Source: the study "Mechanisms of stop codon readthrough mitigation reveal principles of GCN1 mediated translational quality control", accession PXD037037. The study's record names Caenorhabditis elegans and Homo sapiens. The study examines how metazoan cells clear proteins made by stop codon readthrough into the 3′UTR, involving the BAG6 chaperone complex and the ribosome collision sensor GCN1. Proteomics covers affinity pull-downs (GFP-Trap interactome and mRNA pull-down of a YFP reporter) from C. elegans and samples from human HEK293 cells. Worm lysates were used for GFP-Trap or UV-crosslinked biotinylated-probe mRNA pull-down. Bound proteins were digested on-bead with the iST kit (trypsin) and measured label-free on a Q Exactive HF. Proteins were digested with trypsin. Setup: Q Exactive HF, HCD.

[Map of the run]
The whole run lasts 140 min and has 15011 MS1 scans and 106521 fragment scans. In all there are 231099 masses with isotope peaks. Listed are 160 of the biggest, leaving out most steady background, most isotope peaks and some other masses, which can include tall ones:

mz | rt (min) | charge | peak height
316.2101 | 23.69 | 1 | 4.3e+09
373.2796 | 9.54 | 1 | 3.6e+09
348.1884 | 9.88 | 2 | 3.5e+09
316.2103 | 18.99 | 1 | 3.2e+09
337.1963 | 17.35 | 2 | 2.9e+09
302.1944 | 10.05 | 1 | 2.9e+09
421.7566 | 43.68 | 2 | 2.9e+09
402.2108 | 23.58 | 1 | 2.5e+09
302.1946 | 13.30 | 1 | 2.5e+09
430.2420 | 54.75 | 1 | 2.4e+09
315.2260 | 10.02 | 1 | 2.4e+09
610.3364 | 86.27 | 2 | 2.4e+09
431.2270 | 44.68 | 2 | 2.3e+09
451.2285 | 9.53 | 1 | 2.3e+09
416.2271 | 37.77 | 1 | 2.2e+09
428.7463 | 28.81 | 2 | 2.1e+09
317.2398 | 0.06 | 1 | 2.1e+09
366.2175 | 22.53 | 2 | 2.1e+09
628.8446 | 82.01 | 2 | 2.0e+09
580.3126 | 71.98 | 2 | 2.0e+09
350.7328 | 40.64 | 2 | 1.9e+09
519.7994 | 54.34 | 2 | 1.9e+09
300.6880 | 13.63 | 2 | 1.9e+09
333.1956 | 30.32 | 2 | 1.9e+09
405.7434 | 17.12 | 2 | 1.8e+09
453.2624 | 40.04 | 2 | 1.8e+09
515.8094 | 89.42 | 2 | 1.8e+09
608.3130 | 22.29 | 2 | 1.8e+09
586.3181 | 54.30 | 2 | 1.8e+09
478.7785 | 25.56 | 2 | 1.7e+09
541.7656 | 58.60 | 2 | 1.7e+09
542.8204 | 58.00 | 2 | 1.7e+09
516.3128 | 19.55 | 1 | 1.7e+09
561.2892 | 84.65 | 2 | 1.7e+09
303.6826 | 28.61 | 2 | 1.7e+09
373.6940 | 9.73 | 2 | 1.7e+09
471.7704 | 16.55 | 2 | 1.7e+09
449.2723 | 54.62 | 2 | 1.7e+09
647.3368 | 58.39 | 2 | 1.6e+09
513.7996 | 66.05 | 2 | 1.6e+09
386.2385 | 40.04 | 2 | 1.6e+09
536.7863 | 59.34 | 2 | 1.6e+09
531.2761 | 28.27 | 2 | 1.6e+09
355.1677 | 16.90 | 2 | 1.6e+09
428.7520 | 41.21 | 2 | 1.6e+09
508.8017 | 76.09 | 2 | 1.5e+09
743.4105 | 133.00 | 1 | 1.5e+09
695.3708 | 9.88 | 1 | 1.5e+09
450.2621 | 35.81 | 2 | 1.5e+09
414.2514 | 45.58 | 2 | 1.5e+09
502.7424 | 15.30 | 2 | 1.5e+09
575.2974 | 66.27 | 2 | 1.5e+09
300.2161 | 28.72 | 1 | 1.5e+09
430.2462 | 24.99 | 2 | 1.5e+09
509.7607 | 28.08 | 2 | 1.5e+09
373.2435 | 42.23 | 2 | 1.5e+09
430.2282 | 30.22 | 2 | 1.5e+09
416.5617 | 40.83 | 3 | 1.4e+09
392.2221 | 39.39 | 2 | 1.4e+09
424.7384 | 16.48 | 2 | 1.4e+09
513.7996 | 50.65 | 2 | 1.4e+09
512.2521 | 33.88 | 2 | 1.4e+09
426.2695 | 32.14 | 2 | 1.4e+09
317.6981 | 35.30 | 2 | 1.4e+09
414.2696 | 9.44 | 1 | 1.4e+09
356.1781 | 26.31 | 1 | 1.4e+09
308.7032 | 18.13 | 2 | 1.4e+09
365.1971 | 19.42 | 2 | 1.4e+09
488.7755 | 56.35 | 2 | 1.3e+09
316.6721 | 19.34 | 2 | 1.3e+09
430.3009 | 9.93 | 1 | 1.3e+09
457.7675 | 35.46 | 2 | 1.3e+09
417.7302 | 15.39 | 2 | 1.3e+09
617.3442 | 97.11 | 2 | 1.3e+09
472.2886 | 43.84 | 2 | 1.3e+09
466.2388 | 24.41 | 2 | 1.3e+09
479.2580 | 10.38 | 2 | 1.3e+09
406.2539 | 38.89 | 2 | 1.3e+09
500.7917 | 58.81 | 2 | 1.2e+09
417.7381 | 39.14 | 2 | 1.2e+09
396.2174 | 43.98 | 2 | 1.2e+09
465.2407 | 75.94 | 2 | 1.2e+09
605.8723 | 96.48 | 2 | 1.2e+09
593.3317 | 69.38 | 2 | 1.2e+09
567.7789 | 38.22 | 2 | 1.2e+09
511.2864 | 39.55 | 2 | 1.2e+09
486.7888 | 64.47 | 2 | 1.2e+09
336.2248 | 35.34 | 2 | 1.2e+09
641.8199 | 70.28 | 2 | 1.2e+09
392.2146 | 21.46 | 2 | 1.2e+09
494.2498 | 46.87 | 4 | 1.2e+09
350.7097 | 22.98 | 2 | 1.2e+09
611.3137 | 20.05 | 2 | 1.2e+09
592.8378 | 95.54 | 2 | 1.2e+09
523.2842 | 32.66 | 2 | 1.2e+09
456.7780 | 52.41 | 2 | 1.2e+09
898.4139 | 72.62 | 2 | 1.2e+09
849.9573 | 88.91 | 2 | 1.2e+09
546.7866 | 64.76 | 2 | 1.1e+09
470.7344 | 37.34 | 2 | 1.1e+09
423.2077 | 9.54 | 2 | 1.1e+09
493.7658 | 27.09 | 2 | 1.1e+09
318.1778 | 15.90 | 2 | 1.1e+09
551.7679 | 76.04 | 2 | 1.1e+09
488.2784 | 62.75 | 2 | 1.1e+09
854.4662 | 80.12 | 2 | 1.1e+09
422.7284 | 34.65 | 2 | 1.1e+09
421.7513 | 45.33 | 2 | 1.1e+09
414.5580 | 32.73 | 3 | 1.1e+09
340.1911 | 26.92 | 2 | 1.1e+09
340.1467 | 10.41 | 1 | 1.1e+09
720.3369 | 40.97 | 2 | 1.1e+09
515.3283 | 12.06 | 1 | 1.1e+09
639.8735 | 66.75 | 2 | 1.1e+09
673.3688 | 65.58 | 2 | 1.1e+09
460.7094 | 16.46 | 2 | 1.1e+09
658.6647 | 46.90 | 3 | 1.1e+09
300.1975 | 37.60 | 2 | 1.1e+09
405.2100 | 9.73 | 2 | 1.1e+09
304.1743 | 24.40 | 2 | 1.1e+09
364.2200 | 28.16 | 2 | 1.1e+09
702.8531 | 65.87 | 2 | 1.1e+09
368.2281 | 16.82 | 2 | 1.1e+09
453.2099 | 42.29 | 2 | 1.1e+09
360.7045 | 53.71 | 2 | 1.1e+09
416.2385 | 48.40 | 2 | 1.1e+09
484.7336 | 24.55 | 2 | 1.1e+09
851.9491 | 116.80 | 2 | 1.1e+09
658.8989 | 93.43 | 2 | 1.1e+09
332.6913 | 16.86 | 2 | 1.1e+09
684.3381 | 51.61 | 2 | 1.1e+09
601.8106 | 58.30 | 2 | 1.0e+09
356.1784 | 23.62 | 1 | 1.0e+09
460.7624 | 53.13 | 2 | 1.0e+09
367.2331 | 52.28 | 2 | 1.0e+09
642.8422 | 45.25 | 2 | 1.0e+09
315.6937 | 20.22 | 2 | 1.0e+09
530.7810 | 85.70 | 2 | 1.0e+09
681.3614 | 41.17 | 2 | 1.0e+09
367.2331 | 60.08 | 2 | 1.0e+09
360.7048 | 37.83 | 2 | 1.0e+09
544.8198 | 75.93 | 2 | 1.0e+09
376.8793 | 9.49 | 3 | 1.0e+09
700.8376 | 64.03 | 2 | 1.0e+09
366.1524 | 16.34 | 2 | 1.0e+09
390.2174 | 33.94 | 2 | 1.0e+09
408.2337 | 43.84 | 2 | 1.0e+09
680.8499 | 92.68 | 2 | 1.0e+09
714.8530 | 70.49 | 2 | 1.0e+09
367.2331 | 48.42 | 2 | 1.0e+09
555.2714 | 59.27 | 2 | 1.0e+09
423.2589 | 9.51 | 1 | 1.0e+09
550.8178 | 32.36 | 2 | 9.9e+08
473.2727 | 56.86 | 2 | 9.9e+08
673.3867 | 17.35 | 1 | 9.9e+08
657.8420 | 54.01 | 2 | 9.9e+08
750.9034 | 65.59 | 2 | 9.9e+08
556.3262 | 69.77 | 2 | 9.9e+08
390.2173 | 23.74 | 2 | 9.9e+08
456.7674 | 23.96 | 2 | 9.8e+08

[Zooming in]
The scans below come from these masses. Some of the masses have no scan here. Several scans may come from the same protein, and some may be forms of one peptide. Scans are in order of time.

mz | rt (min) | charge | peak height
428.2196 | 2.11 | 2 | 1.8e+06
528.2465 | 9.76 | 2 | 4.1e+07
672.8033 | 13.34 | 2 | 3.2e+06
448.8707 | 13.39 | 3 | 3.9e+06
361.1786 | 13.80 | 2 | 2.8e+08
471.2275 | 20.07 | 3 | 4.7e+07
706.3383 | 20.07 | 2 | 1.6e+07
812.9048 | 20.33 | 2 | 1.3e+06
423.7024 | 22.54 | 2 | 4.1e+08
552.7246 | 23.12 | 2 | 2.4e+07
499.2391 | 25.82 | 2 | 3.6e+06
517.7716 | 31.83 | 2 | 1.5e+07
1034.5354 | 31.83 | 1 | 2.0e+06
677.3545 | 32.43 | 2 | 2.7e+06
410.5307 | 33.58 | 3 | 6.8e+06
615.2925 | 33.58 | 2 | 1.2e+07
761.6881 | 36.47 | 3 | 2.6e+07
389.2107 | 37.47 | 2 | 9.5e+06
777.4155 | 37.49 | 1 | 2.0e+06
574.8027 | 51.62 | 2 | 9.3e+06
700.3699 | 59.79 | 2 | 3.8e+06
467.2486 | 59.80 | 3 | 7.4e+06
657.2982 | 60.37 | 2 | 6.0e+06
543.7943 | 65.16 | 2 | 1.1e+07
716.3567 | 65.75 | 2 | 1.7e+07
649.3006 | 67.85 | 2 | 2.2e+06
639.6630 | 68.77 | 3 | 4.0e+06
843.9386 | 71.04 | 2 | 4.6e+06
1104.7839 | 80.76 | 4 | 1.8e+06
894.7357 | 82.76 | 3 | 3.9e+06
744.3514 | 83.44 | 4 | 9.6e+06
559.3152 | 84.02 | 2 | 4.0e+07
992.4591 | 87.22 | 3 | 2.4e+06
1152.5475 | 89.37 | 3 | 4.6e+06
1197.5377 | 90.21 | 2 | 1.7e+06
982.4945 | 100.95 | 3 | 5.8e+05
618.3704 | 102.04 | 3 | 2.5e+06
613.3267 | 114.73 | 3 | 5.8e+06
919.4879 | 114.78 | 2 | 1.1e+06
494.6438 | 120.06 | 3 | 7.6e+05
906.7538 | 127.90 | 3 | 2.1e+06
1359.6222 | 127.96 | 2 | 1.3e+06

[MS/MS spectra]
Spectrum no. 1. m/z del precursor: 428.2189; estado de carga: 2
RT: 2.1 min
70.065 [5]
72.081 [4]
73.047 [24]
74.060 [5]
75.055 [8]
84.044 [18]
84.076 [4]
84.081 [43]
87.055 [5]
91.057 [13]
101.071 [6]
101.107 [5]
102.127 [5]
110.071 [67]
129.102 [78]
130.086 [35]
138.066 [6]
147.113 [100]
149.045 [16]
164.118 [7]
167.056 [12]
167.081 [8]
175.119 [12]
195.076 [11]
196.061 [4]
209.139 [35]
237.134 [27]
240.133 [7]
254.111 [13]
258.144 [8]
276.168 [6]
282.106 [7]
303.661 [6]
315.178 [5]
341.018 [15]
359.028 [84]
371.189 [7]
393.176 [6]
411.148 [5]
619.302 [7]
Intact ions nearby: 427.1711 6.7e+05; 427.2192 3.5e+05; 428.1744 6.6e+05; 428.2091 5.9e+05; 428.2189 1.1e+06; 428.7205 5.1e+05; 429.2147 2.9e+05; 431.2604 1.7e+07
Call: HVTENQK
Posterior probability: 65%
Other possibilities: none of these (35%)
From: Progesterone-induced-blocking factor 1 (PIBF1, Q8WXW3, Homo sapiens), if the peptide is right
Matched peaks: 147.11 y1, 619.30 y5, 237.13 b2, 129.10 y1-H2O, 130.09 y1-NH3, 258.14 y2-NH3, 209.14 a2, 72.08 imm V, 74.06 imm T, 84.04 imm E-H2O, 84.08 imm K-NH3, 87.06 imm N, 101.07 imm Q, 101.11 imm K, 110.07 imm H

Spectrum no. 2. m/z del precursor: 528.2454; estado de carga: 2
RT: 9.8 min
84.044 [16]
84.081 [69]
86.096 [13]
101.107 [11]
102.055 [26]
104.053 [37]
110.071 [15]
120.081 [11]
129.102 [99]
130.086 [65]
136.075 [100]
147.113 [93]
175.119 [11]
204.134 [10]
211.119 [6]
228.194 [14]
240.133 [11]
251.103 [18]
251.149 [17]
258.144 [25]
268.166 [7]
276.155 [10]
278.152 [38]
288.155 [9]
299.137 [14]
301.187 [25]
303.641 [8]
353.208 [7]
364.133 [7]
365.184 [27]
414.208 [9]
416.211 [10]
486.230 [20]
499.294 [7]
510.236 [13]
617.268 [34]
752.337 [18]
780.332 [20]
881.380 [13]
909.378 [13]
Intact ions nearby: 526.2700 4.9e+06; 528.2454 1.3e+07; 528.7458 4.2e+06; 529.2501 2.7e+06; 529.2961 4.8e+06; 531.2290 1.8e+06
Call: AREEMYEK
Posterior probability: 99%
From: Progesterone-induced-blocking factor 1 (PIBF1, Q8WXW3, Homo sapiens)
Matched peaks: 147.11 y1, 276.16 y2, 486.23 b4, 617.27 b5, 780.33 b6, 909.38 b7, 129.10 y1-H2O, 130.09 y1-NH3, 258.14 y2-H2O, 211.12 b2-NH3, 752.34 a6, 881.38 a7, 84.04 imm E-H2O, 84.08 imm K-NH3, 101.11 imm K, 102.06 imm E, 104.05 imm M, 136.08 imm Y

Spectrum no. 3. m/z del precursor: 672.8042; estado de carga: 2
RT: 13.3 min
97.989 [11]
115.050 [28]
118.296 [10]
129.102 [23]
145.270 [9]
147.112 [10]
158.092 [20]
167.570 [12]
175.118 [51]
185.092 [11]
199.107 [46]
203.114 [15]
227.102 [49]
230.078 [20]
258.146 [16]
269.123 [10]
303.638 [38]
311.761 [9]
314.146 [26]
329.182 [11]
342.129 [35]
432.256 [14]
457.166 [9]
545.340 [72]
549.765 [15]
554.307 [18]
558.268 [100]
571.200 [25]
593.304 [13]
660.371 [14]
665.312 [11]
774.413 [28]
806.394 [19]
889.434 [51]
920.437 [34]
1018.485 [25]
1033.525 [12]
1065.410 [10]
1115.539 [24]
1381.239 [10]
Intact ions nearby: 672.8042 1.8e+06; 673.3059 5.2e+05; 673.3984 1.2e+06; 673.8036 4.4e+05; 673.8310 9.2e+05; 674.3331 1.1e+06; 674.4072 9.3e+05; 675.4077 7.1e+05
Call: GGDPEDNDIREK
Posterior probability: 99%
From: Mannosyl-oligosaccharide 1,2-alpha-mannosidase IB (MAN1A2, O60476, Homo sapiens)
Matched peaks: 147.11 y1, 432.26 y3, 545.34 y4, 660.37 y5, 774.41 y6, 889.43 y7, 1018.49 y8, 1115.54 y9, 558.27 y9 2+, 115.05 b2, 230.08 b3, 571.20 b6, 129.10 y1-H2O, 258.15 y2-H2O, 549.77 y9-NH3 2+, 199.11 int(PE-CO), 227.10 int(PE), 342.13 int(DPE)

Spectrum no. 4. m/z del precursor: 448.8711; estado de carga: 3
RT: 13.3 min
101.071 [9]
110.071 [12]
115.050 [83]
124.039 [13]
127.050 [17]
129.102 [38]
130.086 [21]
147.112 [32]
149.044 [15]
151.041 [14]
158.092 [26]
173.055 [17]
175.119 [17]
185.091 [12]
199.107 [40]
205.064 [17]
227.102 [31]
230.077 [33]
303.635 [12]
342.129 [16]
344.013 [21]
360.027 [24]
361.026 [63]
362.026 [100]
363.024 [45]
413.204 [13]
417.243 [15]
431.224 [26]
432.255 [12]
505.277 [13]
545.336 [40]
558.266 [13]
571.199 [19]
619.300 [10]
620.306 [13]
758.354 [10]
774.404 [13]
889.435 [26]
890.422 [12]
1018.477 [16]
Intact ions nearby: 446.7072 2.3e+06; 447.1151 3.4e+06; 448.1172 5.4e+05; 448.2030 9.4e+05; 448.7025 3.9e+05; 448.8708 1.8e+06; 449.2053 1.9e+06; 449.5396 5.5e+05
Same neutral mass as scan 3, at another charge and at about the same time. The peaks in common include that scan's b6, y1, y3, y4, y6, y7, y8 and y9 2+.
Call: GGDPEDNDIREK
Posterior probability: 99%
From: Mannosyl-oligosaccharide 1,2-alpha-mannosidase IB (MAN1A2, O60476, Homo sapiens)
Matched peaks: 147.11 y1, 432.26 y3, 545.34 y4, 774.40 y6, 889.44 y7, 1018.48 y8, 558.27 y9 2+, 115.05 b2, 230.08 b3, 571.20 b6, 129.10 y1-H2O, 130.09 y1-NH3, 342.13 int(DPE)

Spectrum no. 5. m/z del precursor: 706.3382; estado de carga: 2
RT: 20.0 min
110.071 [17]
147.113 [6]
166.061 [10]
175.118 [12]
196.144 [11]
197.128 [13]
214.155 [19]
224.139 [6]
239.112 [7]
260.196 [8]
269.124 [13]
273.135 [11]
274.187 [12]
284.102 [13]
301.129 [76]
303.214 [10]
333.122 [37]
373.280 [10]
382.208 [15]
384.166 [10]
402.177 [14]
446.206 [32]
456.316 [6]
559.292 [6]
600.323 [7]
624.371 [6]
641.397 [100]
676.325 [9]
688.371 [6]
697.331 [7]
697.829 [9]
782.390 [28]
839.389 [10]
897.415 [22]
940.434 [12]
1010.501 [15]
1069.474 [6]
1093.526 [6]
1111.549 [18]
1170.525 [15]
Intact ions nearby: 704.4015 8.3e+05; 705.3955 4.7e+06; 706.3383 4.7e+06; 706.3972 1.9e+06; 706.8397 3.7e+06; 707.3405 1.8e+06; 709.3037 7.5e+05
Call: QLTETYEEDRK
Posterior probability: 99%
From: Progesterone-induced-blocking factor 1 (PIBF1, Q8WXW3, Homo sapiens)
Matched peaks: 147.11 y1, 303.21 y2, 676.33 y5, 839.39 y6, 940.43 y7, 1069.47 y8, 1170.53 y9, 224.14 b2-H2O, 214.16 a2, 697.33 precursor-H2O 2+, 697.83 precursor-NH3 2+

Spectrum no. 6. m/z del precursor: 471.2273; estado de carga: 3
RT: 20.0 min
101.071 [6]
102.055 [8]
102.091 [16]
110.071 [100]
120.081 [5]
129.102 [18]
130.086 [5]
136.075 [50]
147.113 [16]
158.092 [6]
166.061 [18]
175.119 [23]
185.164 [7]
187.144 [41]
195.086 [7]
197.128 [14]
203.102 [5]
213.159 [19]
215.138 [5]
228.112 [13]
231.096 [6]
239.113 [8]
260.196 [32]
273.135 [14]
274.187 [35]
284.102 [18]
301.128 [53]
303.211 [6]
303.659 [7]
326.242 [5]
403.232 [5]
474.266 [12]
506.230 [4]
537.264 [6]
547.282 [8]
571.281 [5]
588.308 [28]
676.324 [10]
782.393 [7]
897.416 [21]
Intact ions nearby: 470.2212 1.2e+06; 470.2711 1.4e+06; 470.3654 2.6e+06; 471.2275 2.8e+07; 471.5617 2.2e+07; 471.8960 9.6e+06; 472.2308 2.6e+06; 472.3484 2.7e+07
The same neutral mass as scan 5, in a different charge state and at about the same time. Shared peaks include scan 5's y1, y2 and y5.
Call: QLTETYEEDRK
Posterior probability: 90%
From: Progesterone-induced-blocking factor 1 (PIBF1, Q8WXW3, Homo sapiens)
Matched peaks: 147.11 y1, 303.21 y2, 547.28 y4, 676.32 y5, 129.10 y1-H2O, 130.09 y1-NH3, 101.07 a1, 102.06 imm E, 136.08 imm Y

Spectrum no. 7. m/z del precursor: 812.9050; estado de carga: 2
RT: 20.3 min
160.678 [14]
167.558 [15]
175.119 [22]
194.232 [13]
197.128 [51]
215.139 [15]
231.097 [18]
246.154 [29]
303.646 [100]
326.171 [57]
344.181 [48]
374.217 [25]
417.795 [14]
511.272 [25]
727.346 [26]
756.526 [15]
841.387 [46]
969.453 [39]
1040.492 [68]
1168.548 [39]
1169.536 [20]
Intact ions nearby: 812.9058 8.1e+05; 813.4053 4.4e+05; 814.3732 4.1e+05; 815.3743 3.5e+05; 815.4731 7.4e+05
Call: ITELQAQNSEHQAR
Posterior probability: 99%
From: Progesterone-induced-blocking factor 1 (PIBF1, Q8WXW3, Homo sapiens)
Matched peaks: 175.12 y1, 246.15 y2, 374.22 y3, 511.27 y4, 727.35 y6, 841.39 y7, 969.45 y8, 1040.49 y9, 1168.55 y10, 215.14 b2, 344.18 b3, 197.13 b2-H2O, 326.17 b3-H2O, 231.10 int(TE)

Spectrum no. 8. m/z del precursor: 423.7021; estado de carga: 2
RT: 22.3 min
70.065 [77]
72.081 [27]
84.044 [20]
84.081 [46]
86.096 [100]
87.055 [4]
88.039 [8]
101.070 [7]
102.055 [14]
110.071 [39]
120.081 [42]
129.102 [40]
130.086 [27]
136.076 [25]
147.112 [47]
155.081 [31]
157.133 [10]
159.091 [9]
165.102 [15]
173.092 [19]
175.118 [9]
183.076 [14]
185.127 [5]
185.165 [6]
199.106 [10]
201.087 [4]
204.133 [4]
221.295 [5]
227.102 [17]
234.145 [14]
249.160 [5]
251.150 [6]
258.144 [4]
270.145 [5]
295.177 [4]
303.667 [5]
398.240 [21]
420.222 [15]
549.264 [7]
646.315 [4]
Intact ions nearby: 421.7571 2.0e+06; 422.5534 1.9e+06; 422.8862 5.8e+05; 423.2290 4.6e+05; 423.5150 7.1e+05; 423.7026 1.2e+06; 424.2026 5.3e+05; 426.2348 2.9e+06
Call: EAPEWSK
Posterior probability: 99%
From: Progesterone-induced-blocking factor 1 (PIBF1, Q8WXW3, Homo sapiens)
Matched peaks: 147.11 y1, 234.15 y2, 420.22 y3, 549.26 y4, 646.32 y5, 201.09 b2, 129.10 y1-H2O, 130.09 y1-NH3, 183.08 b2-H2O, 102.06 a1, 173.09 a2, 270.15 a3, 70.07 imm P, 84.04 imm E-H2O, 84.08 imm K-NH3, 159.09 imm W

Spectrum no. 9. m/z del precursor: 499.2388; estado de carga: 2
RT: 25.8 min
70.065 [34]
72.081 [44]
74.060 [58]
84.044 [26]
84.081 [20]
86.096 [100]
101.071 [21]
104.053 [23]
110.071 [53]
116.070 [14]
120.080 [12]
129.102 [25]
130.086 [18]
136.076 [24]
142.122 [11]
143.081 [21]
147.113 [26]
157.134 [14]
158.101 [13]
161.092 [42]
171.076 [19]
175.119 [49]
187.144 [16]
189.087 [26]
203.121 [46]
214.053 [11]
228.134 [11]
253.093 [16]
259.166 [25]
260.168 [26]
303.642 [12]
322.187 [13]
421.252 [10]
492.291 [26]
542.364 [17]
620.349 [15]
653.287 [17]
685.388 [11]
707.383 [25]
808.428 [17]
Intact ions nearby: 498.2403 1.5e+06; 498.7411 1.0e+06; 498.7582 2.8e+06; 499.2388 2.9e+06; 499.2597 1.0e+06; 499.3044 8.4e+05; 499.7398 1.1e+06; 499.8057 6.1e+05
Call: TM(ox)M(ox)IDNLK
Posterior probability: 50%
Other possibilities: none of these (50%)
From: Progesterone-induced-blocking factor 1 (PIBF1, Q8WXW3, Homo sapiens), if the peptide is right
Matched peaks: 147.11 y1, 129.10 y1-H2O, 130.09 y1-NH3, 685.39 y6-CH4SO, 74.06 a1, 84.08 imm K-NH3, 86.10 imm L/I, 104.05 imm M

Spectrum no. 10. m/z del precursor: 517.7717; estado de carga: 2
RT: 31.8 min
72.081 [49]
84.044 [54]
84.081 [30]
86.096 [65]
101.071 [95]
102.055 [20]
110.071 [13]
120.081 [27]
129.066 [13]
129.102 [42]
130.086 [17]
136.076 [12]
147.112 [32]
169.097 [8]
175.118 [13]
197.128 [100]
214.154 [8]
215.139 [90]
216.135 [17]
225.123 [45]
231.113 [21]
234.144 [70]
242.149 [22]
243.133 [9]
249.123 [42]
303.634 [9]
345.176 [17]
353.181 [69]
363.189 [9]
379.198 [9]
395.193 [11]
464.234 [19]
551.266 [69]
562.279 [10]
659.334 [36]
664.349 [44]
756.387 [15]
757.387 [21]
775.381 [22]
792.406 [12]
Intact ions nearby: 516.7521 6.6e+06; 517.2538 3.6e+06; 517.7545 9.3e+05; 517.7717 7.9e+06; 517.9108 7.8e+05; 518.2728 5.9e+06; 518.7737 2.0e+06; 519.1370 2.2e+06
Call: ELQLSTESK
Posterior probability: 99%
From: Progesterone-induced-blocking factor 1 (PIBF1, Q8WXW3, Homo sapiens)
Matched peaks: 147.11 y1, 234.14 y2, 363.19 y3, 464.23 y4, 551.27 y5, 664.35 y6, 792.41 y7, 243.13 b2, 129.10 y1-H2O, 130.09 y1-NH3, 216.14 y2-H2O, 345.18 y3-H2O, 775.38 y7-NH3, 225.12 b2-H2O, 353.18 b3-H2O, 102.06 a1, 215.14 a2, 214.15 int(LQ-CO), 242.15 int(LQ), 84.04 imm E-H2O, 84.08 imm K-NH3, 86.10 imm L/I, 101.07 imm Q

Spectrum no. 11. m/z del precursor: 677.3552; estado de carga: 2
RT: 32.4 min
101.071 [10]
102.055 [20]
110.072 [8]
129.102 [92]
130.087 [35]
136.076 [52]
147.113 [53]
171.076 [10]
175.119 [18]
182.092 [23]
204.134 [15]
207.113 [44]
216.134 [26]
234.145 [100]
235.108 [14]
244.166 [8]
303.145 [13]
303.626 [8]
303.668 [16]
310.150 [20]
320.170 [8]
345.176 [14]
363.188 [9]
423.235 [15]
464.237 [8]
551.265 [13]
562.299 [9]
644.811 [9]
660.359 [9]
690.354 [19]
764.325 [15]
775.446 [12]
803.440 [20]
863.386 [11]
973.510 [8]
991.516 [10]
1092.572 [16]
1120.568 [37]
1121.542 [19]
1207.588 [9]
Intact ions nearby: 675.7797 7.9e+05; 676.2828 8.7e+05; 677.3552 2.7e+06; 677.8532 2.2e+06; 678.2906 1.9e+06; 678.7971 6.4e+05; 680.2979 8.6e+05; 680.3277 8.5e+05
Compared with scan 10, the neutral mass is about 319.17 Da heavier. Recurring here: scan 10's y1, y2, y3, y4 and y5. Moved by the same mass: that scan's b2 to 562.30 (b4 here).
Call: YRELQLSTESK
Posterior probability: 99%
From: Progesterone-induced-blocking factor 1 (PIBF1, Q8WXW3, Homo sapiens)
Matched peaks: 147.11 y1, 234.15 y2, 363.19 y3, 464.24 y4, 551.27 y5, 320.17 b2, 562.30 b4, 690.35 b5, 803.44 b6, 991.52 b8, 1120.57 b9, 1207.59 b10, 129.10 y1-H2O, 130.09 y1-NH3, 216.13 y2-H2O, 345.18 y3-H2O, 303.15 b2-NH3, 973.51 b8-H2O, 775.45 a6, 1092.57 a9, 101.07 imm Q, 102.06 imm E, 136.08 imm Y

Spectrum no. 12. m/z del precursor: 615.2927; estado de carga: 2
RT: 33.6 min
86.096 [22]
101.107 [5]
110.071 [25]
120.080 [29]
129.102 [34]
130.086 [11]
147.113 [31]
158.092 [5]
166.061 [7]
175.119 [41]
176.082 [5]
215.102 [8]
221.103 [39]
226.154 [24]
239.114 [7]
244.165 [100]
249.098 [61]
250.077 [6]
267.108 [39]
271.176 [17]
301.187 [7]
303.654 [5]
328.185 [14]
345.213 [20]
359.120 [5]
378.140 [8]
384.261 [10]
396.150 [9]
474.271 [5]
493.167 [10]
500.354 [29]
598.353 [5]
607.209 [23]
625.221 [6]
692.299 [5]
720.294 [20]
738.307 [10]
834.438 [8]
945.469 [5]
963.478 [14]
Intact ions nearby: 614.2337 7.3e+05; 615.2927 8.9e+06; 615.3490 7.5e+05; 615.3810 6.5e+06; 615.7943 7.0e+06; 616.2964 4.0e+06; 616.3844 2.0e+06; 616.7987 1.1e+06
Call: EHEDNIFTPK
Posterior probability: 99%
From: Progesterone-induced-blocking factor 1 (PIBF1, Q8WXW3, Homo sapiens)
Matched peaks: 147.11 y1, 244.17 y2, 345.21 y3, 834.44 y7, 963.48 y8, 267.11 b2, 396.15 b3, 625.22 b5, 738.31 b6, 129.10 y1-H2O, 130.09 y1-NH3, 226.15 y2-H2O, 328.19 y3-NH3, 474.27 y4-H2O, 945.47 y8-H2O, 249.10 b2-H2O, 378.14 b3-H2O, 493.17 b4-H2O, 607.21 b5-H2O, 720.29 b6-H2O, 239.11 a2, 359.12 int(EDN), 86.10 imm L/I, 101.11 imm K, 110.07 imm H, 120.08 imm F

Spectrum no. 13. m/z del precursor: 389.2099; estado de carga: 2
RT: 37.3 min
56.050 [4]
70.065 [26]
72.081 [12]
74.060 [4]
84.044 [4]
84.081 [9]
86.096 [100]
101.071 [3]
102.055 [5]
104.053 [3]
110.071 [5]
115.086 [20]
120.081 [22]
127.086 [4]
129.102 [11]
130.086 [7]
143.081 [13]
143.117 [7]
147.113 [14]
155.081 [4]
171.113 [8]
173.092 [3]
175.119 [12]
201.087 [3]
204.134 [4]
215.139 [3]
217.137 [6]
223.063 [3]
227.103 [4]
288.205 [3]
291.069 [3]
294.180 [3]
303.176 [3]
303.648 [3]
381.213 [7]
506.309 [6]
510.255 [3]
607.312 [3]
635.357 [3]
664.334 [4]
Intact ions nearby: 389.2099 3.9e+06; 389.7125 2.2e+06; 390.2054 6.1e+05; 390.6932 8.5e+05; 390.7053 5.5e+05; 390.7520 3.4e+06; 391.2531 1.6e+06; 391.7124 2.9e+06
Call: LGPESFK
Posterior probability: 99%
From: Mannosyl-oligosaccharide 1,2-alpha-mannosidase IB (MAN1A2, O60476, Homo sapiens)
Matched peaks: 147.11 y1, 294.18 y2, 381.21 y3, 510.26 y4, 607.31 y5, 664.33 y6, 171.11 b2, 129.10 y1-H2O, 130.09 y1-NH3, 143.12 a2, 127.09 int(GP-CO), 155.08 int(GP), 227.10 int(PE), 70.07 imm P, 84.04 imm E-H2O, 84.08 imm K-NH3, 86.10 imm L/I, 102.06 imm E, 120.08 imm F

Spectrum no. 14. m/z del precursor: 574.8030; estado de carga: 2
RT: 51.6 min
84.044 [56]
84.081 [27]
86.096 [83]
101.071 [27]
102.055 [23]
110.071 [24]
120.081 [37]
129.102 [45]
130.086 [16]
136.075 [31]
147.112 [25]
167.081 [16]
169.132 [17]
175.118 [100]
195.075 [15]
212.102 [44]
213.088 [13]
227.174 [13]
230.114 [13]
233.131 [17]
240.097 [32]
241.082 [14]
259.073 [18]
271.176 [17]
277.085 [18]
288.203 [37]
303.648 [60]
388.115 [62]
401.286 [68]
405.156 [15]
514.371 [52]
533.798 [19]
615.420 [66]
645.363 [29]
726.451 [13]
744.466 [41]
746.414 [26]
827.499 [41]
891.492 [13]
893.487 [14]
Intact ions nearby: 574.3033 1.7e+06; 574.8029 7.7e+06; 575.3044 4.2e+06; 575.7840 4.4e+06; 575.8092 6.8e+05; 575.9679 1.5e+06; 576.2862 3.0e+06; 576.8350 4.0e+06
Call: QEM(ox)ETILLR
Posterior probability: 99%
From: Progesterone-induced-blocking factor 1 (PIBF1, Q8WXW3, Homo sapiens)
Matched peaks: 175.12 y1, 288.20 y2, 401.29 y3, 514.37 y4, 615.42 y5, 744.47 y6, 891.49 y7, 271.18 y2-NH3, 726.45 y6-H2O, 827.50 y7-CH4SO, 240.10 b2-H2O, 241.08 b2-NH3, 388.12 b3-NH3, 101.07 a1, 230.11 a2, 227.17 int(IL), 259.07 int(EM(ox)-H2O), 277.09 int(EM(ox)), 84.04 imm E-H2O, 86.10 imm L/I, 102.06 imm E

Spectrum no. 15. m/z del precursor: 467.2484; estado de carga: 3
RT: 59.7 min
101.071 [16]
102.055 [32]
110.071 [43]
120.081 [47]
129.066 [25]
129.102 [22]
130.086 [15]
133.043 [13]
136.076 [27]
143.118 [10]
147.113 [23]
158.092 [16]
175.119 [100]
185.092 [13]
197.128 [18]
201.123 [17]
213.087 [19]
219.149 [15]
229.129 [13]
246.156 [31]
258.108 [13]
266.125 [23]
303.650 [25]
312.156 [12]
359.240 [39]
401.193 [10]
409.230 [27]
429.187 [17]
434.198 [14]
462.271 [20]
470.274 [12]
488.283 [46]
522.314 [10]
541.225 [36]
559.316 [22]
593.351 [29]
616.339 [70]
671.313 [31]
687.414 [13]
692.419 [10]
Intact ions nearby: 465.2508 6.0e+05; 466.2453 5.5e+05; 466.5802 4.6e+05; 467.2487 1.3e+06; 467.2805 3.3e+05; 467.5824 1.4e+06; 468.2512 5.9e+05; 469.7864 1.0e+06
Call: AGHYLELGAEIAR
Posterior probability: 99%
From: Mannosyl-oligosaccharide 1,2-alpha-mannosidase IB (MAN1A2, O60476, Homo sapiens)
Matched peaks: 175.12 y1, 246.16 y2, 359.24 y3, 488.28 y4, 559.32 y5, 616.34 y6, 129.07 b2, 266.13 b3, 429.19 b4, 671.31 b6, 158.09 y1-NH3, 229.13 y2-NH3, 470.27 y4-H2O, 101.07 a2, 401.19 a4, 258.11 int(GAE), 102.06 imm E, 110.07 imm H, 136.08 imm Y

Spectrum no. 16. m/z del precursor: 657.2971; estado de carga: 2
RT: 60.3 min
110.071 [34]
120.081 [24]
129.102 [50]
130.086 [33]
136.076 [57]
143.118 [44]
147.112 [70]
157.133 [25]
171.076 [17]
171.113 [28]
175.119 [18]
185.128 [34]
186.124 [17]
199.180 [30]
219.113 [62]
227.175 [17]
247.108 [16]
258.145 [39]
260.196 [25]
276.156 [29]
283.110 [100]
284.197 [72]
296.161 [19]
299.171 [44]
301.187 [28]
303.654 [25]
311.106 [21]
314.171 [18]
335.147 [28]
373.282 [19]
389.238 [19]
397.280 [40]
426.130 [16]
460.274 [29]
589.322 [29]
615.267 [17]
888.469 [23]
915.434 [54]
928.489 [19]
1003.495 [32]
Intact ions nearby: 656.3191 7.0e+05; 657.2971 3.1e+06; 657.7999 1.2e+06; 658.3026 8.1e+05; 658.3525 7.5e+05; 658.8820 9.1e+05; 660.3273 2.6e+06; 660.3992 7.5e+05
Call: M(ox)YDDAIEAIEK
Posterior probability: 99%
From: Mannosyl-oligosaccharide 1,2-alpha-mannosidase IB (MAN1A2, O60476, Homo sapiens)
Matched peaks: 147.11 y1, 276.16 y2, 389.24 y3, 460.27 y4, 589.32 y5, 888.47 y8, 1003.50 y9, 311.11 b2, 426.13 b3, 129.10 y1-H2O, 130.09 y1-NH3, 258.15 y2-H2O, 247.11 b2-CH4SO, 283.11 a2, 296.16 int(AIE-H2O), 314.17 int(AIE), 136.08 imm Y

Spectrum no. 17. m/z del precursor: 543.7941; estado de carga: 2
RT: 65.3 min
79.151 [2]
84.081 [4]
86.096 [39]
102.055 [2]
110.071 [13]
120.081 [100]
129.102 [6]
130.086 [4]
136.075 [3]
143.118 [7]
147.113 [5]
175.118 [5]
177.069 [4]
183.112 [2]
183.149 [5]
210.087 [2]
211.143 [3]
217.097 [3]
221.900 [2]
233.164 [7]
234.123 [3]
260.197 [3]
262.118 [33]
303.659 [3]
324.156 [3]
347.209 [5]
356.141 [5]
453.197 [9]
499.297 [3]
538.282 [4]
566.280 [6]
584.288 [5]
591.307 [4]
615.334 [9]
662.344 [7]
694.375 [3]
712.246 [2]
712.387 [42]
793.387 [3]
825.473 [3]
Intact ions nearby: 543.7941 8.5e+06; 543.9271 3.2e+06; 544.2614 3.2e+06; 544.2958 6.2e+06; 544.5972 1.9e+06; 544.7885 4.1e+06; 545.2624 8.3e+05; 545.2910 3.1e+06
Call: GGFLPPEEIK
Posterior probability: 99%
From: 5'-3' exoribonuclease 2 (XRN2, Q9H0D6, Homo sapiens)
Matched peaks: 147.11 y1, 260.20 y2, 615.33 y5, 712.39 y6, 825.47 y7, 262.12 b3, 129.10 y1-H2O, 130.09 y1-NH3, 694.38 y6-H2O, 234.12 a3, 183.15 int(LP-CO), 211.14 int(LP), 324.16 int(PPE), 453.20 int(PPEE), 566.28 int(PPEEI), 84.08 imm K-NH3, 86.10 imm L/I, 102.06 imm E, 120.08 imm F

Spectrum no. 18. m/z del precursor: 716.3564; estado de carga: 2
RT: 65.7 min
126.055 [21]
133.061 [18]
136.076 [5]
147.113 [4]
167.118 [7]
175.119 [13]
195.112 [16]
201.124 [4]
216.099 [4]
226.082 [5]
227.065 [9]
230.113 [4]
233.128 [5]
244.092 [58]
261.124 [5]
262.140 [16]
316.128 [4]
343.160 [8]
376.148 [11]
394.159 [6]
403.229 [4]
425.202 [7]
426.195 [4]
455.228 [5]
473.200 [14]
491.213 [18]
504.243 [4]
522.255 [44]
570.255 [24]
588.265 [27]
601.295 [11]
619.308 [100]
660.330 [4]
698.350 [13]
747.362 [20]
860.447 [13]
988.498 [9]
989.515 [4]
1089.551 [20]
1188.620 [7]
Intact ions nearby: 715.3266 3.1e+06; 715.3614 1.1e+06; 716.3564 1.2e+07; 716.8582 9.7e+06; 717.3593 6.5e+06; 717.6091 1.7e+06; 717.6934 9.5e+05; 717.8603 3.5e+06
Call: DQVTQLSQELDR
Posterior probability: 99%
From: Progesterone-induced-blocking factor 1 (PIBF1, Q8WXW3, Homo sapiens)
Matched peaks: 175.12 y1, 403.23 y3, 660.33 y5, 747.36 y6, 860.45 y7, 988.50 y8, 1089.55 y9, 1188.62 y10, 244.09 b2, 343.16 b3, 226.08 b2-H2O, 227.07 b2-NH3, 426.20 b4-H2O, 216.10 a2

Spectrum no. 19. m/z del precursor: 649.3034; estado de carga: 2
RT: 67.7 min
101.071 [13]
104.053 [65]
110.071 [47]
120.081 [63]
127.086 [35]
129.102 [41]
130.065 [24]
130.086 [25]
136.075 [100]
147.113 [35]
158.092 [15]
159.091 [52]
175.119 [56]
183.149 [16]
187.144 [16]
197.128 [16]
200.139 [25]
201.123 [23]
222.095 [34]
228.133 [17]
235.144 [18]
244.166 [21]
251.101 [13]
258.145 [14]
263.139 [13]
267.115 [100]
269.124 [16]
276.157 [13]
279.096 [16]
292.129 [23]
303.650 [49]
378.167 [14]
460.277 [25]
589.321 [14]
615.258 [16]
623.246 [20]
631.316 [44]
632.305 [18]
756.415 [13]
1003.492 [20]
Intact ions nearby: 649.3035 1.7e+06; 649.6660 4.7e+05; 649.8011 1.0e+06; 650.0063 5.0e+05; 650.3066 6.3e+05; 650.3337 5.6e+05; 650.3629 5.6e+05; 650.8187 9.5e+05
Compared with scan 16, the neutral mass is about 15.99 Da lighter. Recurring here: scan 16's y1, y2, y4, y5 and y9.
Call: MYDDAIEAIEK
Posterior probability: 99%
From: Mannosyl-oligosaccharide 1,2-alpha-mannosidase IB (MAN1A2, O60476, Homo sapiens)
Matched peaks: 147.11 y1, 276.16 y2, 460.28 y4, 589.32 y5, 1003.49 y9, 129.10 y1-H2O, 130.09 y1-NH3, 258.15 y2-H2O, 756.42 y7-NH3, 267.12 a2, 104.05 imm M, 136.08 imm Y

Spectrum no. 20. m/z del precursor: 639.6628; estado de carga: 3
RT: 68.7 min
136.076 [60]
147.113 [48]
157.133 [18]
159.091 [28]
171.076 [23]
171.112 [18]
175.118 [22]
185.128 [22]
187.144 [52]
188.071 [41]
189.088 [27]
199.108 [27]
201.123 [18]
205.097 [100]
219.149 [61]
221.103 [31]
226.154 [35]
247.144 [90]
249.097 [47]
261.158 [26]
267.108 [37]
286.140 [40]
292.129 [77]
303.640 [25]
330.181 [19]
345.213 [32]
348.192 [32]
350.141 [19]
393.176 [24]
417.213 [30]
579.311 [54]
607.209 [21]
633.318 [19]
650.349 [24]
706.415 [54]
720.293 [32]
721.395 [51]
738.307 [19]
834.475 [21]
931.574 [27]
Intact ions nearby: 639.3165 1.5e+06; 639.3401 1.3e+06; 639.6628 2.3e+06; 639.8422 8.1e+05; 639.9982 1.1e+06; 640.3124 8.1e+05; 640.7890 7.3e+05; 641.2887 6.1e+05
Relative to scan 12, the neutral mass is about 687.40 Da heavier. Recurring here: scan 12's b2, b6 and y1. Shifted by that mass: that scan's y2 to 931.57 (y8 here).
Call: EHEDNIFTPKPTLFTK
Posterior probability: 90%
From: Progesterone-induced-blocking factor 1 (PIBF1, Q8WXW3, Homo sapiens)
Matched peaks: 147.11 y1, 706.42 y6, 931.57 y8, 267.11 b2, 738.31 b6, 249.10 b2-H2O, 607.21 b5-H2O, 720.29 b6-H2O

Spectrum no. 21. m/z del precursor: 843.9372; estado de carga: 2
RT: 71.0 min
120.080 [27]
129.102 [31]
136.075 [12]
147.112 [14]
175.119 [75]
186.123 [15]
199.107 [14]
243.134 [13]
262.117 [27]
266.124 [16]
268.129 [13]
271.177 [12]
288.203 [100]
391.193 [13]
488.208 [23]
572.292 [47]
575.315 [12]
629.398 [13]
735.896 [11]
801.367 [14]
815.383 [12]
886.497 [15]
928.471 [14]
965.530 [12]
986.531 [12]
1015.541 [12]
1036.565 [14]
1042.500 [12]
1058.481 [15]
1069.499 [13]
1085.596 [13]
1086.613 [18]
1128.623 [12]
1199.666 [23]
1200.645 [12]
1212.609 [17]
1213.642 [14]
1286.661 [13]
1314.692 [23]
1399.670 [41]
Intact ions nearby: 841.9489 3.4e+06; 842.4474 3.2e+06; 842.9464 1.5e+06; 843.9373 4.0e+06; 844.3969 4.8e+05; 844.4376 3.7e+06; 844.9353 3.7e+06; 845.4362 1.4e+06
Call: SERDALEQEVIELR
Posterior probability: 99%
From: Progesterone-induced-blocking factor 1 (PIBF1, Q8WXW3, Homo sapiens)
Matched peaks: 175.12 y1, 288.20 y2, 629.40 y5, 886.50 y7, 1015.54 y8, 1128.62 y9, 1199.67 y10, 1314.69 y11, 735.90 y12 2+, 488.21 b4, 801.37 b7, 1058.48 b9, 1399.67 b12, 271.18 y2-NH3, 243.13 int(LE)

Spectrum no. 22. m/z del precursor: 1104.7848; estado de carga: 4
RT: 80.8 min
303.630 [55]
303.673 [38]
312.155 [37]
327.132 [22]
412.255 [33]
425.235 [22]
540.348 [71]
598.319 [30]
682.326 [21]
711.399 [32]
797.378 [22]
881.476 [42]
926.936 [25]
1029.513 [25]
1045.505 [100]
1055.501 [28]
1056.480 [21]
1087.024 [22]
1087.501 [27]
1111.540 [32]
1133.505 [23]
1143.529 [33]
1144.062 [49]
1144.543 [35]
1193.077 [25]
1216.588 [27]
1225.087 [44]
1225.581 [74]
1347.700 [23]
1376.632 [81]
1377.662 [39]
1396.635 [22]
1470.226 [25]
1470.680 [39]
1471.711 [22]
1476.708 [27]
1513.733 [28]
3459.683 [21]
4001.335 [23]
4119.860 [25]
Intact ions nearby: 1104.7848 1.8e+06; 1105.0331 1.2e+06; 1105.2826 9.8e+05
Call: IPVDASKPNPNDVEFDNLYLDM(ox)N(deam)GIIHPC(cam)THPEDKPAPK with an M+1 precursor
Posterior probability: 50%
Other possibilities: IPVDASKPNPNDVEFDNLYLDM(ox)NGIIHPC(cam)THPEDKPAPK with an M+2 precursor (40%)
Either deamidation, or the instrument picked a heavier isotope.
From: 5'-3' exoribonuclease 2 (XRN2, Q9H0D6, Homo sapiens)
Matched peaks (first sequence): 412.26 y4, 540.35 y5, 881.48 y8, 1513.73 y13, 1087.50 y19 2+, 1144.06 y20 2+, 1225.58 y21 2+, 1396.64 y24 2+, 1056.48 y27 3+, 425.24 b4, 711.40 b7, 1347.70 b13, 1476.71 b14, 926.94 b17 2+, 1055.50 y19-CH4SO 2+, 1216.59 y21-H2O 2+, 312.16 int(PVD), 598.32 int(PVDASK)

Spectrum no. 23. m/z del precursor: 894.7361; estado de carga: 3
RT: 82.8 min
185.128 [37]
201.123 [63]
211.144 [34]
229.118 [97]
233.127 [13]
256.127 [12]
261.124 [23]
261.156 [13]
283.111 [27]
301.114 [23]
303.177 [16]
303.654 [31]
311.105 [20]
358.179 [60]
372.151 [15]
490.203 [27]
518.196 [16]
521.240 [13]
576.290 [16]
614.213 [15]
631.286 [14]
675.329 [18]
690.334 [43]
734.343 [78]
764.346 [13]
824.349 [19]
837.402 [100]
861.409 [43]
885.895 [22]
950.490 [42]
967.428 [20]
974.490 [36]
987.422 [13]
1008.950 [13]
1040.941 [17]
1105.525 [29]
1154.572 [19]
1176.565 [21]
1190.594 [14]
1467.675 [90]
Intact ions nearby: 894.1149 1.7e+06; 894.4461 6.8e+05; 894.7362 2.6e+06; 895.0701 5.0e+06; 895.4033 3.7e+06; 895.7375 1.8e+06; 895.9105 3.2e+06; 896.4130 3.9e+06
Call: VEYPIM(ox)YSTDPEN(-nh3)GHIFNC(cam)IQR
Posterior probability: 35%
Other possibilities: none of these (65%)
From: Glutathione S-transferase 3, mitochondrial (MGST3, O14880, Homo sapiens), if the peptide is right
Matched peaks: 303.18 y2, 576.29 y4, 690.33 y5, 837.40 y6, 950.49 y7, 1467.68 y12, 734.34 y12 2+, 885.90 y15 2+, 967.43 y16 2+, 1040.94 y17 2+, 764.35 y19 3+, 229.12 b2, 1008.95 y17-CH4SO 2+, 201.12 a2, 211.14 int(PI), 233.13 int(YP-CO), 261.12 int(YP), 283.11 int(M(ox)Y-CO), 311.11 int(M(ox)Y), 358.18 int(PIM(ox)), 518.20 int(PEN(-nh3)GH), 521.24 int(YPIM(ox)), 631.29 int(PEN(-nh3)GHI)

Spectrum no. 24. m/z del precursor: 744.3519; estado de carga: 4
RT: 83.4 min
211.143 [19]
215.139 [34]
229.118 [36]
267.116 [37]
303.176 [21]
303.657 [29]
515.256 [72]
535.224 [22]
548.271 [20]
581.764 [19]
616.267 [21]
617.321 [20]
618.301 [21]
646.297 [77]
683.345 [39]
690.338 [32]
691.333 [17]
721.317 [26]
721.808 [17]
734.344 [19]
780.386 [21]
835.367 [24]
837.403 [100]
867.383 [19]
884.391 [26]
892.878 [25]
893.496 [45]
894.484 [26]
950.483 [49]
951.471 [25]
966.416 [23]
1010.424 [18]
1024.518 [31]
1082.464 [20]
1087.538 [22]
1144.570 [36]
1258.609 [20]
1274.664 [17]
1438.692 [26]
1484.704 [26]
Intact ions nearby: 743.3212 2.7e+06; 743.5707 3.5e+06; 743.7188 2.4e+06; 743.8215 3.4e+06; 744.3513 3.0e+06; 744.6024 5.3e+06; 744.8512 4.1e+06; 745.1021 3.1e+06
Call: YKVEYPIMYSTDPENGHIFNC(cam)IQR
Posterior probability: 90%
From: Glutathione S-transferase 3, mitochondrial (MGST3, O14880, Homo sapiens)
Matched peaks: 303.18 y2, 690.34 y5, 837.40 y6, 950.48 y7, 1087.54 y8, 1144.57 y9, 1258.61 y10, 1484.70 y12, 683.35 b5, 780.39 b6, 1024.52 b8, 734.34 y12-NH3 2+, 535.22 int(PENGH)

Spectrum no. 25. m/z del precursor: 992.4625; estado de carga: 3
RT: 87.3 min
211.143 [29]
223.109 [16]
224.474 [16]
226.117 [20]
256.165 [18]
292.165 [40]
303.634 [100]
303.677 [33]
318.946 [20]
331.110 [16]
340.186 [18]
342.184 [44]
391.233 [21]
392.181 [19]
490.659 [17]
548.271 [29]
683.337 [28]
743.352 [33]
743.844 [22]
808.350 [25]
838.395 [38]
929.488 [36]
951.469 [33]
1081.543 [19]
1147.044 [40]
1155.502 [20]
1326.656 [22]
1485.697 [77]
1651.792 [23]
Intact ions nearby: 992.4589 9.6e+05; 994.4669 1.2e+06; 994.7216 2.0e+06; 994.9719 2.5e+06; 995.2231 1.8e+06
Compared with scan 24, the neutral mass is about 0.99 Da heavier. Shared peaks include scan 24's b5. Shifted by that mass: scan 24's y6 to 838.40, y7 to 951.47, y12 to 1485.70.
Call: YKVEYPIMYSTDPENGHIFN(deam)C(cam)IQR
Posterior probability: 50%
Other possibilities: YKVEYPIMYSTDPENGHIFNC(cam)IQ(deam)R (35%); none of these (15%)
Same sequence; the site is what is uncertain.
From: Glutathione S-transferase 3, mitochondrial (MGST3, O14880, Homo sapiens)
Matched peaks (first sequence): 838.40 y6, 951.47 y7, 1485.70 y12, 743.35 y12 2+, 1147.04 y19 2+, 292.17 b2, 391.23 b3, 683.34 b5, 342.18 int(PIM), 392.18 int(VEY)

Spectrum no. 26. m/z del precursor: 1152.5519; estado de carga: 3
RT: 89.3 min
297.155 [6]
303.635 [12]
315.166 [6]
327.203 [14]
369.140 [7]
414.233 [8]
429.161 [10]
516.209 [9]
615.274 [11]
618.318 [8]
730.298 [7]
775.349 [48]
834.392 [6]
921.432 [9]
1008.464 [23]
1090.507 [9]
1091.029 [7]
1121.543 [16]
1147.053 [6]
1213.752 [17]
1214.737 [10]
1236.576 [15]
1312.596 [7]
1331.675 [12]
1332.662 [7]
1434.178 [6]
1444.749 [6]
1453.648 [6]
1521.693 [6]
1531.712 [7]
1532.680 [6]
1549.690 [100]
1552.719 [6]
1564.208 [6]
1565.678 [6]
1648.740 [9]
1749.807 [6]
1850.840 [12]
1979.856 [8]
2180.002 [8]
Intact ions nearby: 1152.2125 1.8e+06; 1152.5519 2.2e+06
Call: VNISSSLESEDISLETTVPTDDISSSEEREGK with an M+2 precursor
Posterior probability: 90%
From: Progesterone-induced-blocking factor 1 (PIBF1, Q8WXW3, Homo sapiens)
Matched peaks: 618.32 y5, 834.39 y7, 921.43 y8, 1008.46 y9, 1121.54 y10, 1236.58 y11, 1549.69 y14, 775.35 y14 2+, 1648.74 y15, 1749.81 y16, 1850.84 y17, 2180.00 y20, 1090.51 y20 2+, 1147.05 y21 2+, 1312.60 y24 2+, 1564.21 y29 2+, 327.20 b3, 414.23 b4, 315.17 y3-H2O, 1532.68 y14-NH3, 1552.72 b29-NH3 2+, 429.16 int(PTDD)

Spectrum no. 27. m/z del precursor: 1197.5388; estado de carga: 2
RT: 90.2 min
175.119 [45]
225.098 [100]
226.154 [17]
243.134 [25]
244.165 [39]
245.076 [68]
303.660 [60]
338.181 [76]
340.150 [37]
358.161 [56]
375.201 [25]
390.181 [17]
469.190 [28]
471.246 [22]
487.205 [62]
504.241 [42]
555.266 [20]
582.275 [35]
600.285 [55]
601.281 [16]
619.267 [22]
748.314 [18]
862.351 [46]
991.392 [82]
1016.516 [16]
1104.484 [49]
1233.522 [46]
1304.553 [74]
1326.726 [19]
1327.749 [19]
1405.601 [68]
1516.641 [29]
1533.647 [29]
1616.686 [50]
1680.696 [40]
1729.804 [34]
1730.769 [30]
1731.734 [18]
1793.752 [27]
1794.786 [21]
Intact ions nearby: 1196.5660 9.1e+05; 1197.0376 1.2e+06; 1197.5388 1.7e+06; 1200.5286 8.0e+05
Call: ELDEIIM(ox)QTAEIENEDEAER with an M+1 precursor
Posterior probability: 99%
From: Progesterone-induced-blocking factor 1 (PIBF1, Q8WXW3, Homo sapiens)
Matched peaks: 175.12 y1, 375.20 y3, 504.24 y4, 619.27 y5, 748.31 y6, 862.35 y7, 991.39 y8, 1104.48 y9, 1233.52 y10, 1304.55 y11, 1405.60 y12, 1533.65 y13, 1680.70 y14, 1793.75 y15, 243.13 b2, 358.16 b3, 487.21 b4, 600.29 b5, 1516.64 y13-NH3, 340.15 b3-H2O, 469.19 b4-H2O, 582.28 b5-H2O, 245.08 int(DE), 471.25 int(LDEI)

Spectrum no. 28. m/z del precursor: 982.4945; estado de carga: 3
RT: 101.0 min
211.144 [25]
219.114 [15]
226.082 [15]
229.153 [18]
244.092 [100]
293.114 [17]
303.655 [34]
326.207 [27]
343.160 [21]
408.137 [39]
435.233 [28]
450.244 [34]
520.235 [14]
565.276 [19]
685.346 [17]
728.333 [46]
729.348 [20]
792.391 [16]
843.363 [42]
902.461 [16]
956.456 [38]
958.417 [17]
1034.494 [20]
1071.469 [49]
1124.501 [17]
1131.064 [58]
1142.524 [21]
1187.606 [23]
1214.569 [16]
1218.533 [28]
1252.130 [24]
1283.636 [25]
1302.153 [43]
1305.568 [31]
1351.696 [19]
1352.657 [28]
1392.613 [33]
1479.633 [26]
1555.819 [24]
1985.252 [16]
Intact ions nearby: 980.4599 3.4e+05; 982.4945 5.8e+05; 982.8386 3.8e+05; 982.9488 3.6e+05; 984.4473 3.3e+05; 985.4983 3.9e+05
Call: DQVTQLSQELDRANSLLNQTQQPYR
Posterior probability: 90%
From: Progesterone-induced-blocking factor 1 (PIBF1, Q8WXW3, Homo sapiens)
Matched peaks: 435.23 y3, 792.39 y6, 1034.49 y8, 902.46 y15 2+, 1131.06 y19 2+, 1187.61 y20 2+, 1302.15 y22 2+, 1351.70 y23 2+, 244.09 b2, 343.16 b3, 685.35 b6, 226.08 b2-H2O

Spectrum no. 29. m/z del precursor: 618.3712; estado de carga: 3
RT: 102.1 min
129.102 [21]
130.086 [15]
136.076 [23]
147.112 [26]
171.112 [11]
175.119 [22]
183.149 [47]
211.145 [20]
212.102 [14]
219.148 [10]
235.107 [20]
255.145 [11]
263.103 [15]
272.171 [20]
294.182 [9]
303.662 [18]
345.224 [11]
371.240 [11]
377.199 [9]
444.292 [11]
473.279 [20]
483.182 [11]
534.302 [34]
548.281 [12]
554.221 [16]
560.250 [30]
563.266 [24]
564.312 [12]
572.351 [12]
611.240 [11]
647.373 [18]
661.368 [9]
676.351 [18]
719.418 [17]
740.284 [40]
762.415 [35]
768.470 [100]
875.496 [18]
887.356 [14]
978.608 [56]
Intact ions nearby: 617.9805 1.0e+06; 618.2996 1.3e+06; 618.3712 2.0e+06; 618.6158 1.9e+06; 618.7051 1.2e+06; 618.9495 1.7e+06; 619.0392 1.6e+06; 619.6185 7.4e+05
Call: ENKPLPPVPIPNLVGIR
Posterior probability: 90%
From: Mannosyl-oligosaccharide 1,2-alpha-mannosidase IB (MAN1A2, O60476, Homo sapiens)
Matched peaks: 175.12 y1, 345.22 y3, 444.29 y4, 768.47 y7, 978.61 y9, 875.50 b8, 564.31 b5-H2O, 661.37 b6-H2O, 294.18 int(PPV)

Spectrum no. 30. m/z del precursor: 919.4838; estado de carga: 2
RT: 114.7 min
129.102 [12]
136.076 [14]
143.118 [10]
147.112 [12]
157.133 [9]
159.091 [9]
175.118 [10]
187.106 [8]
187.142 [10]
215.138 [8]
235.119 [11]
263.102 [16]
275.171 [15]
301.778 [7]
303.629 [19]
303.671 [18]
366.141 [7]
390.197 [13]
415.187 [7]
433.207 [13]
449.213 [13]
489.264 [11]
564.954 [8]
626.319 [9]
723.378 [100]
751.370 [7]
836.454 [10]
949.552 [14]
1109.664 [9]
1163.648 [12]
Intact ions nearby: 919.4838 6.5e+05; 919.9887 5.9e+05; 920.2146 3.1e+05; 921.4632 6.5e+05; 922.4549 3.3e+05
Call: FDLGLEDVLIPHVDAGK
Posterior probability: 99%
From: Mannosyl-oligosaccharide 1,2-alpha-mannosidase IB (MAN1A2, O60476, Homo sapiens)
Matched peaks: 147.11 y1, 275.17 y3, 390.20 y4, 489.26 y5, 626.32 y6, 723.38 y7, 836.45 y8, 949.55 y9, 1163.65 y11, 263.10 b2, 433.21 b4, 129.10 y1-H2O, 187.11 y2-NH3, 235.12 int(PH), 449.21 int(PHVD)

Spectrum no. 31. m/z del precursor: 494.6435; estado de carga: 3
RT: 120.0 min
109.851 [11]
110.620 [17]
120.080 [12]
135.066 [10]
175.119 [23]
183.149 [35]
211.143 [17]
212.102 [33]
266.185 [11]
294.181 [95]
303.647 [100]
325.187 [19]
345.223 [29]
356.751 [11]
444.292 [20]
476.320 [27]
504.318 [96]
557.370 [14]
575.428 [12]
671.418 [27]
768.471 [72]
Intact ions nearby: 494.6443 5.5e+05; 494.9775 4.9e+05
Compared with scan 29, this peptide measures about 371.18 Da lighter. Shared peaks include that scan's y1, y3, y4 and y7. Shifted by that mass: that scan's b8 to 504.32 (b5 here).
Call: PLPPVPIPNLVGIR
Posterior probability: 99%
From: Mannosyl-oligosaccharide 1,2-alpha-mannosidase IB (MAN1A2, O60476, Homo sapiens)
Matched peaks: 175.12 y1, 345.22 y3, 444.29 y4, 557.37 y5, 671.42 y6, 768.47 y7, 211.14 b2, 504.32 b5, 183.15 a2, 476.32 a5, 212.10 int(PN), 294.18 int(PPV), 325.19 int(IPN)

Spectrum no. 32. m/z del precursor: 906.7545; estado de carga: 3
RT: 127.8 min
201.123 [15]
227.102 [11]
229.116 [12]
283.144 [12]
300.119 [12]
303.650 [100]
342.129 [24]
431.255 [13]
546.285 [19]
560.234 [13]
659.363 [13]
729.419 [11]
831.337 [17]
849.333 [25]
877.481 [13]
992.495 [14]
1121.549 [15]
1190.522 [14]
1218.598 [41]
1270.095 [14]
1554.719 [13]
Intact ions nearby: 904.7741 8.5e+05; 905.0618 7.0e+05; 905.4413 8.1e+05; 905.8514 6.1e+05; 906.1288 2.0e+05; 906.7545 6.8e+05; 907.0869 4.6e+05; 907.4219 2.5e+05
Call: LM(ox)SDPDSSIIDFYPEDFAIDLNGK
Posterior probability: 90%
From: 5'-3' exoribonuclease 2 (XRN2, Q9H0D6, Homo sapiens)
Matched peaks: 431.26 y4, 546.29 y5, 659.36 y6, 877.48 y8, 992.50 y9, 1121.55 y10, 1218.60 y11, 560.23 b5, 849.33 b8, 1190.52 b11, 201.12 int(SI), 227.10 int(PE), 229.12 int(ID), 300.12 int(SDP), 342.13 int(PED)

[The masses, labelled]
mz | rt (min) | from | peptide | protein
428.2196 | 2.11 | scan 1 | HVTENQK (uncertain) | PIBF1, if the peptide is right
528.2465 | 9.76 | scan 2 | AREEMYEK | PIBF1
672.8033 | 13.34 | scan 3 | GGDPEDNDIREK | MAN1A2
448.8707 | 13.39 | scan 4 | GGDPEDNDIREK | MAN1A2
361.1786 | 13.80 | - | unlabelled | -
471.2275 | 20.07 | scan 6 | QLTETYEEDRK | PIBF1
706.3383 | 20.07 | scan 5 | QLTETYEEDRK | PIBF1
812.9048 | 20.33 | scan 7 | ITELQAQNSEHQAR | PIBF1
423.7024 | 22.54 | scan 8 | EAPEWSK | PIBF1
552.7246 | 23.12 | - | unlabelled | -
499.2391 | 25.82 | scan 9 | TM(ox)M(ox)IDNLK (only a guess) | PIBF1, if the peptide is right
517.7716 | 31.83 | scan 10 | ELQLSTESK | PIBF1
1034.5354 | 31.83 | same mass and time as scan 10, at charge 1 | ELQLSTESK | PIBF1
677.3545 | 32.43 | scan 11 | YRELQLSTESK | PIBF1
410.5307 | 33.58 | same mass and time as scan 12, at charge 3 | EHEDNIFTPK | PIBF1
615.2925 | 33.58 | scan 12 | EHEDNIFTPK | PIBF1
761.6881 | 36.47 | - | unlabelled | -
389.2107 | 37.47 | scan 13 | LGPESFK | MAN1A2
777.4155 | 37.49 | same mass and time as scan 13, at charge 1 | LGPESFK | MAN1A2
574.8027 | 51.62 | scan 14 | QEM(ox)ETILLR | PIBF1
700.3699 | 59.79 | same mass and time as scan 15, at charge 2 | AGHYLELGAEIAR | MAN1A2
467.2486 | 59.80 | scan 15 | AGHYLELGAEIAR | MAN1A2
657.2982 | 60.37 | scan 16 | M(ox)YDDAIEAIEK | MAN1A2
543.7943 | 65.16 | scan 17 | GGFLPPEEIK | XRN2
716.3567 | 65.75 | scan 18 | DQVTQLSQELDR | PIBF1
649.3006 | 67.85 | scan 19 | MYDDAIEAIEK | MAN1A2
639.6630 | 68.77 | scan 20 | EHEDNIFTPKPTLFTK | PIBF1
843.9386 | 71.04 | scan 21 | SERDALEQEVIELR | PIBF1
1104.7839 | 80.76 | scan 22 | IPVDASKPNPNDVEFDNLYLDM(ox)N(deam)GIIHPC(cam)THPEDKPAPK with an M+1 precursor (uncertain) | XRN2
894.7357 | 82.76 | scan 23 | VEYPIM(ox)YSTDPEN(-nh3)GHIFNC(cam)IQR (only a guess) | MGST3, if the peptide is right
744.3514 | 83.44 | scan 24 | YKVEYPIMYSTDPENGHIFNC(cam)IQR | MGST3
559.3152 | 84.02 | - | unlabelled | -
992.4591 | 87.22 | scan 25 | YKVEYPIMYSTDPENGHIFN(deam)C(cam)IQR (site uncertain) | MGST3
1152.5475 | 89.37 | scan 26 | VNISSSLESEDISLETTVPTDDISSSEEREGK with an M+2 precursor | PIBF1
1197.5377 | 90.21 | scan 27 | ELDEIIM(ox)QTAEIENEDEAER with an M+1 precursor | PIBF1
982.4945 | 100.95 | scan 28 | DQVTQLSQELDRANSLLNQTQQPYR | PIBF1
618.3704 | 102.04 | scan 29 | ENKPLPPVPIPNLVGIR | MAN1A2
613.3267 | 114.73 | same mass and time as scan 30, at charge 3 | FDLGLEDVLIPHVDAGK | MAN1A2
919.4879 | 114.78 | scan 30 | FDLGLEDVLIPHVDAGK | MAN1A2
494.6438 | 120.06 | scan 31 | PLPPVPIPNLVGIR | MAN1A2
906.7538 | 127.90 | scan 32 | LM(ox)SDPDSSIIDFYPEDFAIDLNGK | XRN2
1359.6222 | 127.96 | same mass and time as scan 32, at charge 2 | LM(ox)SDPDSSIIDFYPEDFAIDLNGK | XRN2

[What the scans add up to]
- Scans 2, 5, 6, 7, 8, 10, 11, 12, 14, 18, 20, 21, 26, 27 and 28: 14 peptides of Progesterone-induced-blocking factor 1 (PIBF1, Q8WXW3, Homo sapiens). These scans cover residues 12-43, 126-134, 221-231, 269-282, 354-361, 442-452, 513-526, 536-555, 603-627, 728-743 and 745-751 of its 757 residues. Scans 1 and 9 may belong here too.
- Scans 3, 4, 13, 15, 16, 19, 29, 30 and 31: 7 peptides of Mannosyl-oligosaccharide 1,2-alpha-mannosidase IB (MAN1A2, O60476, Homo sapiens). These scans cover residues 66-82, 152-180, 422-432, 480-492 and 505-511 of its 641 residues.
- Scans 17, 22 and 32: 3 peptides of 5'-3' exoribonuclease 2 (XRN2, Q9H0D6, Homo sapiens). These scans cover residues 34-72, 143-152 and 617-640 of its 950 residues.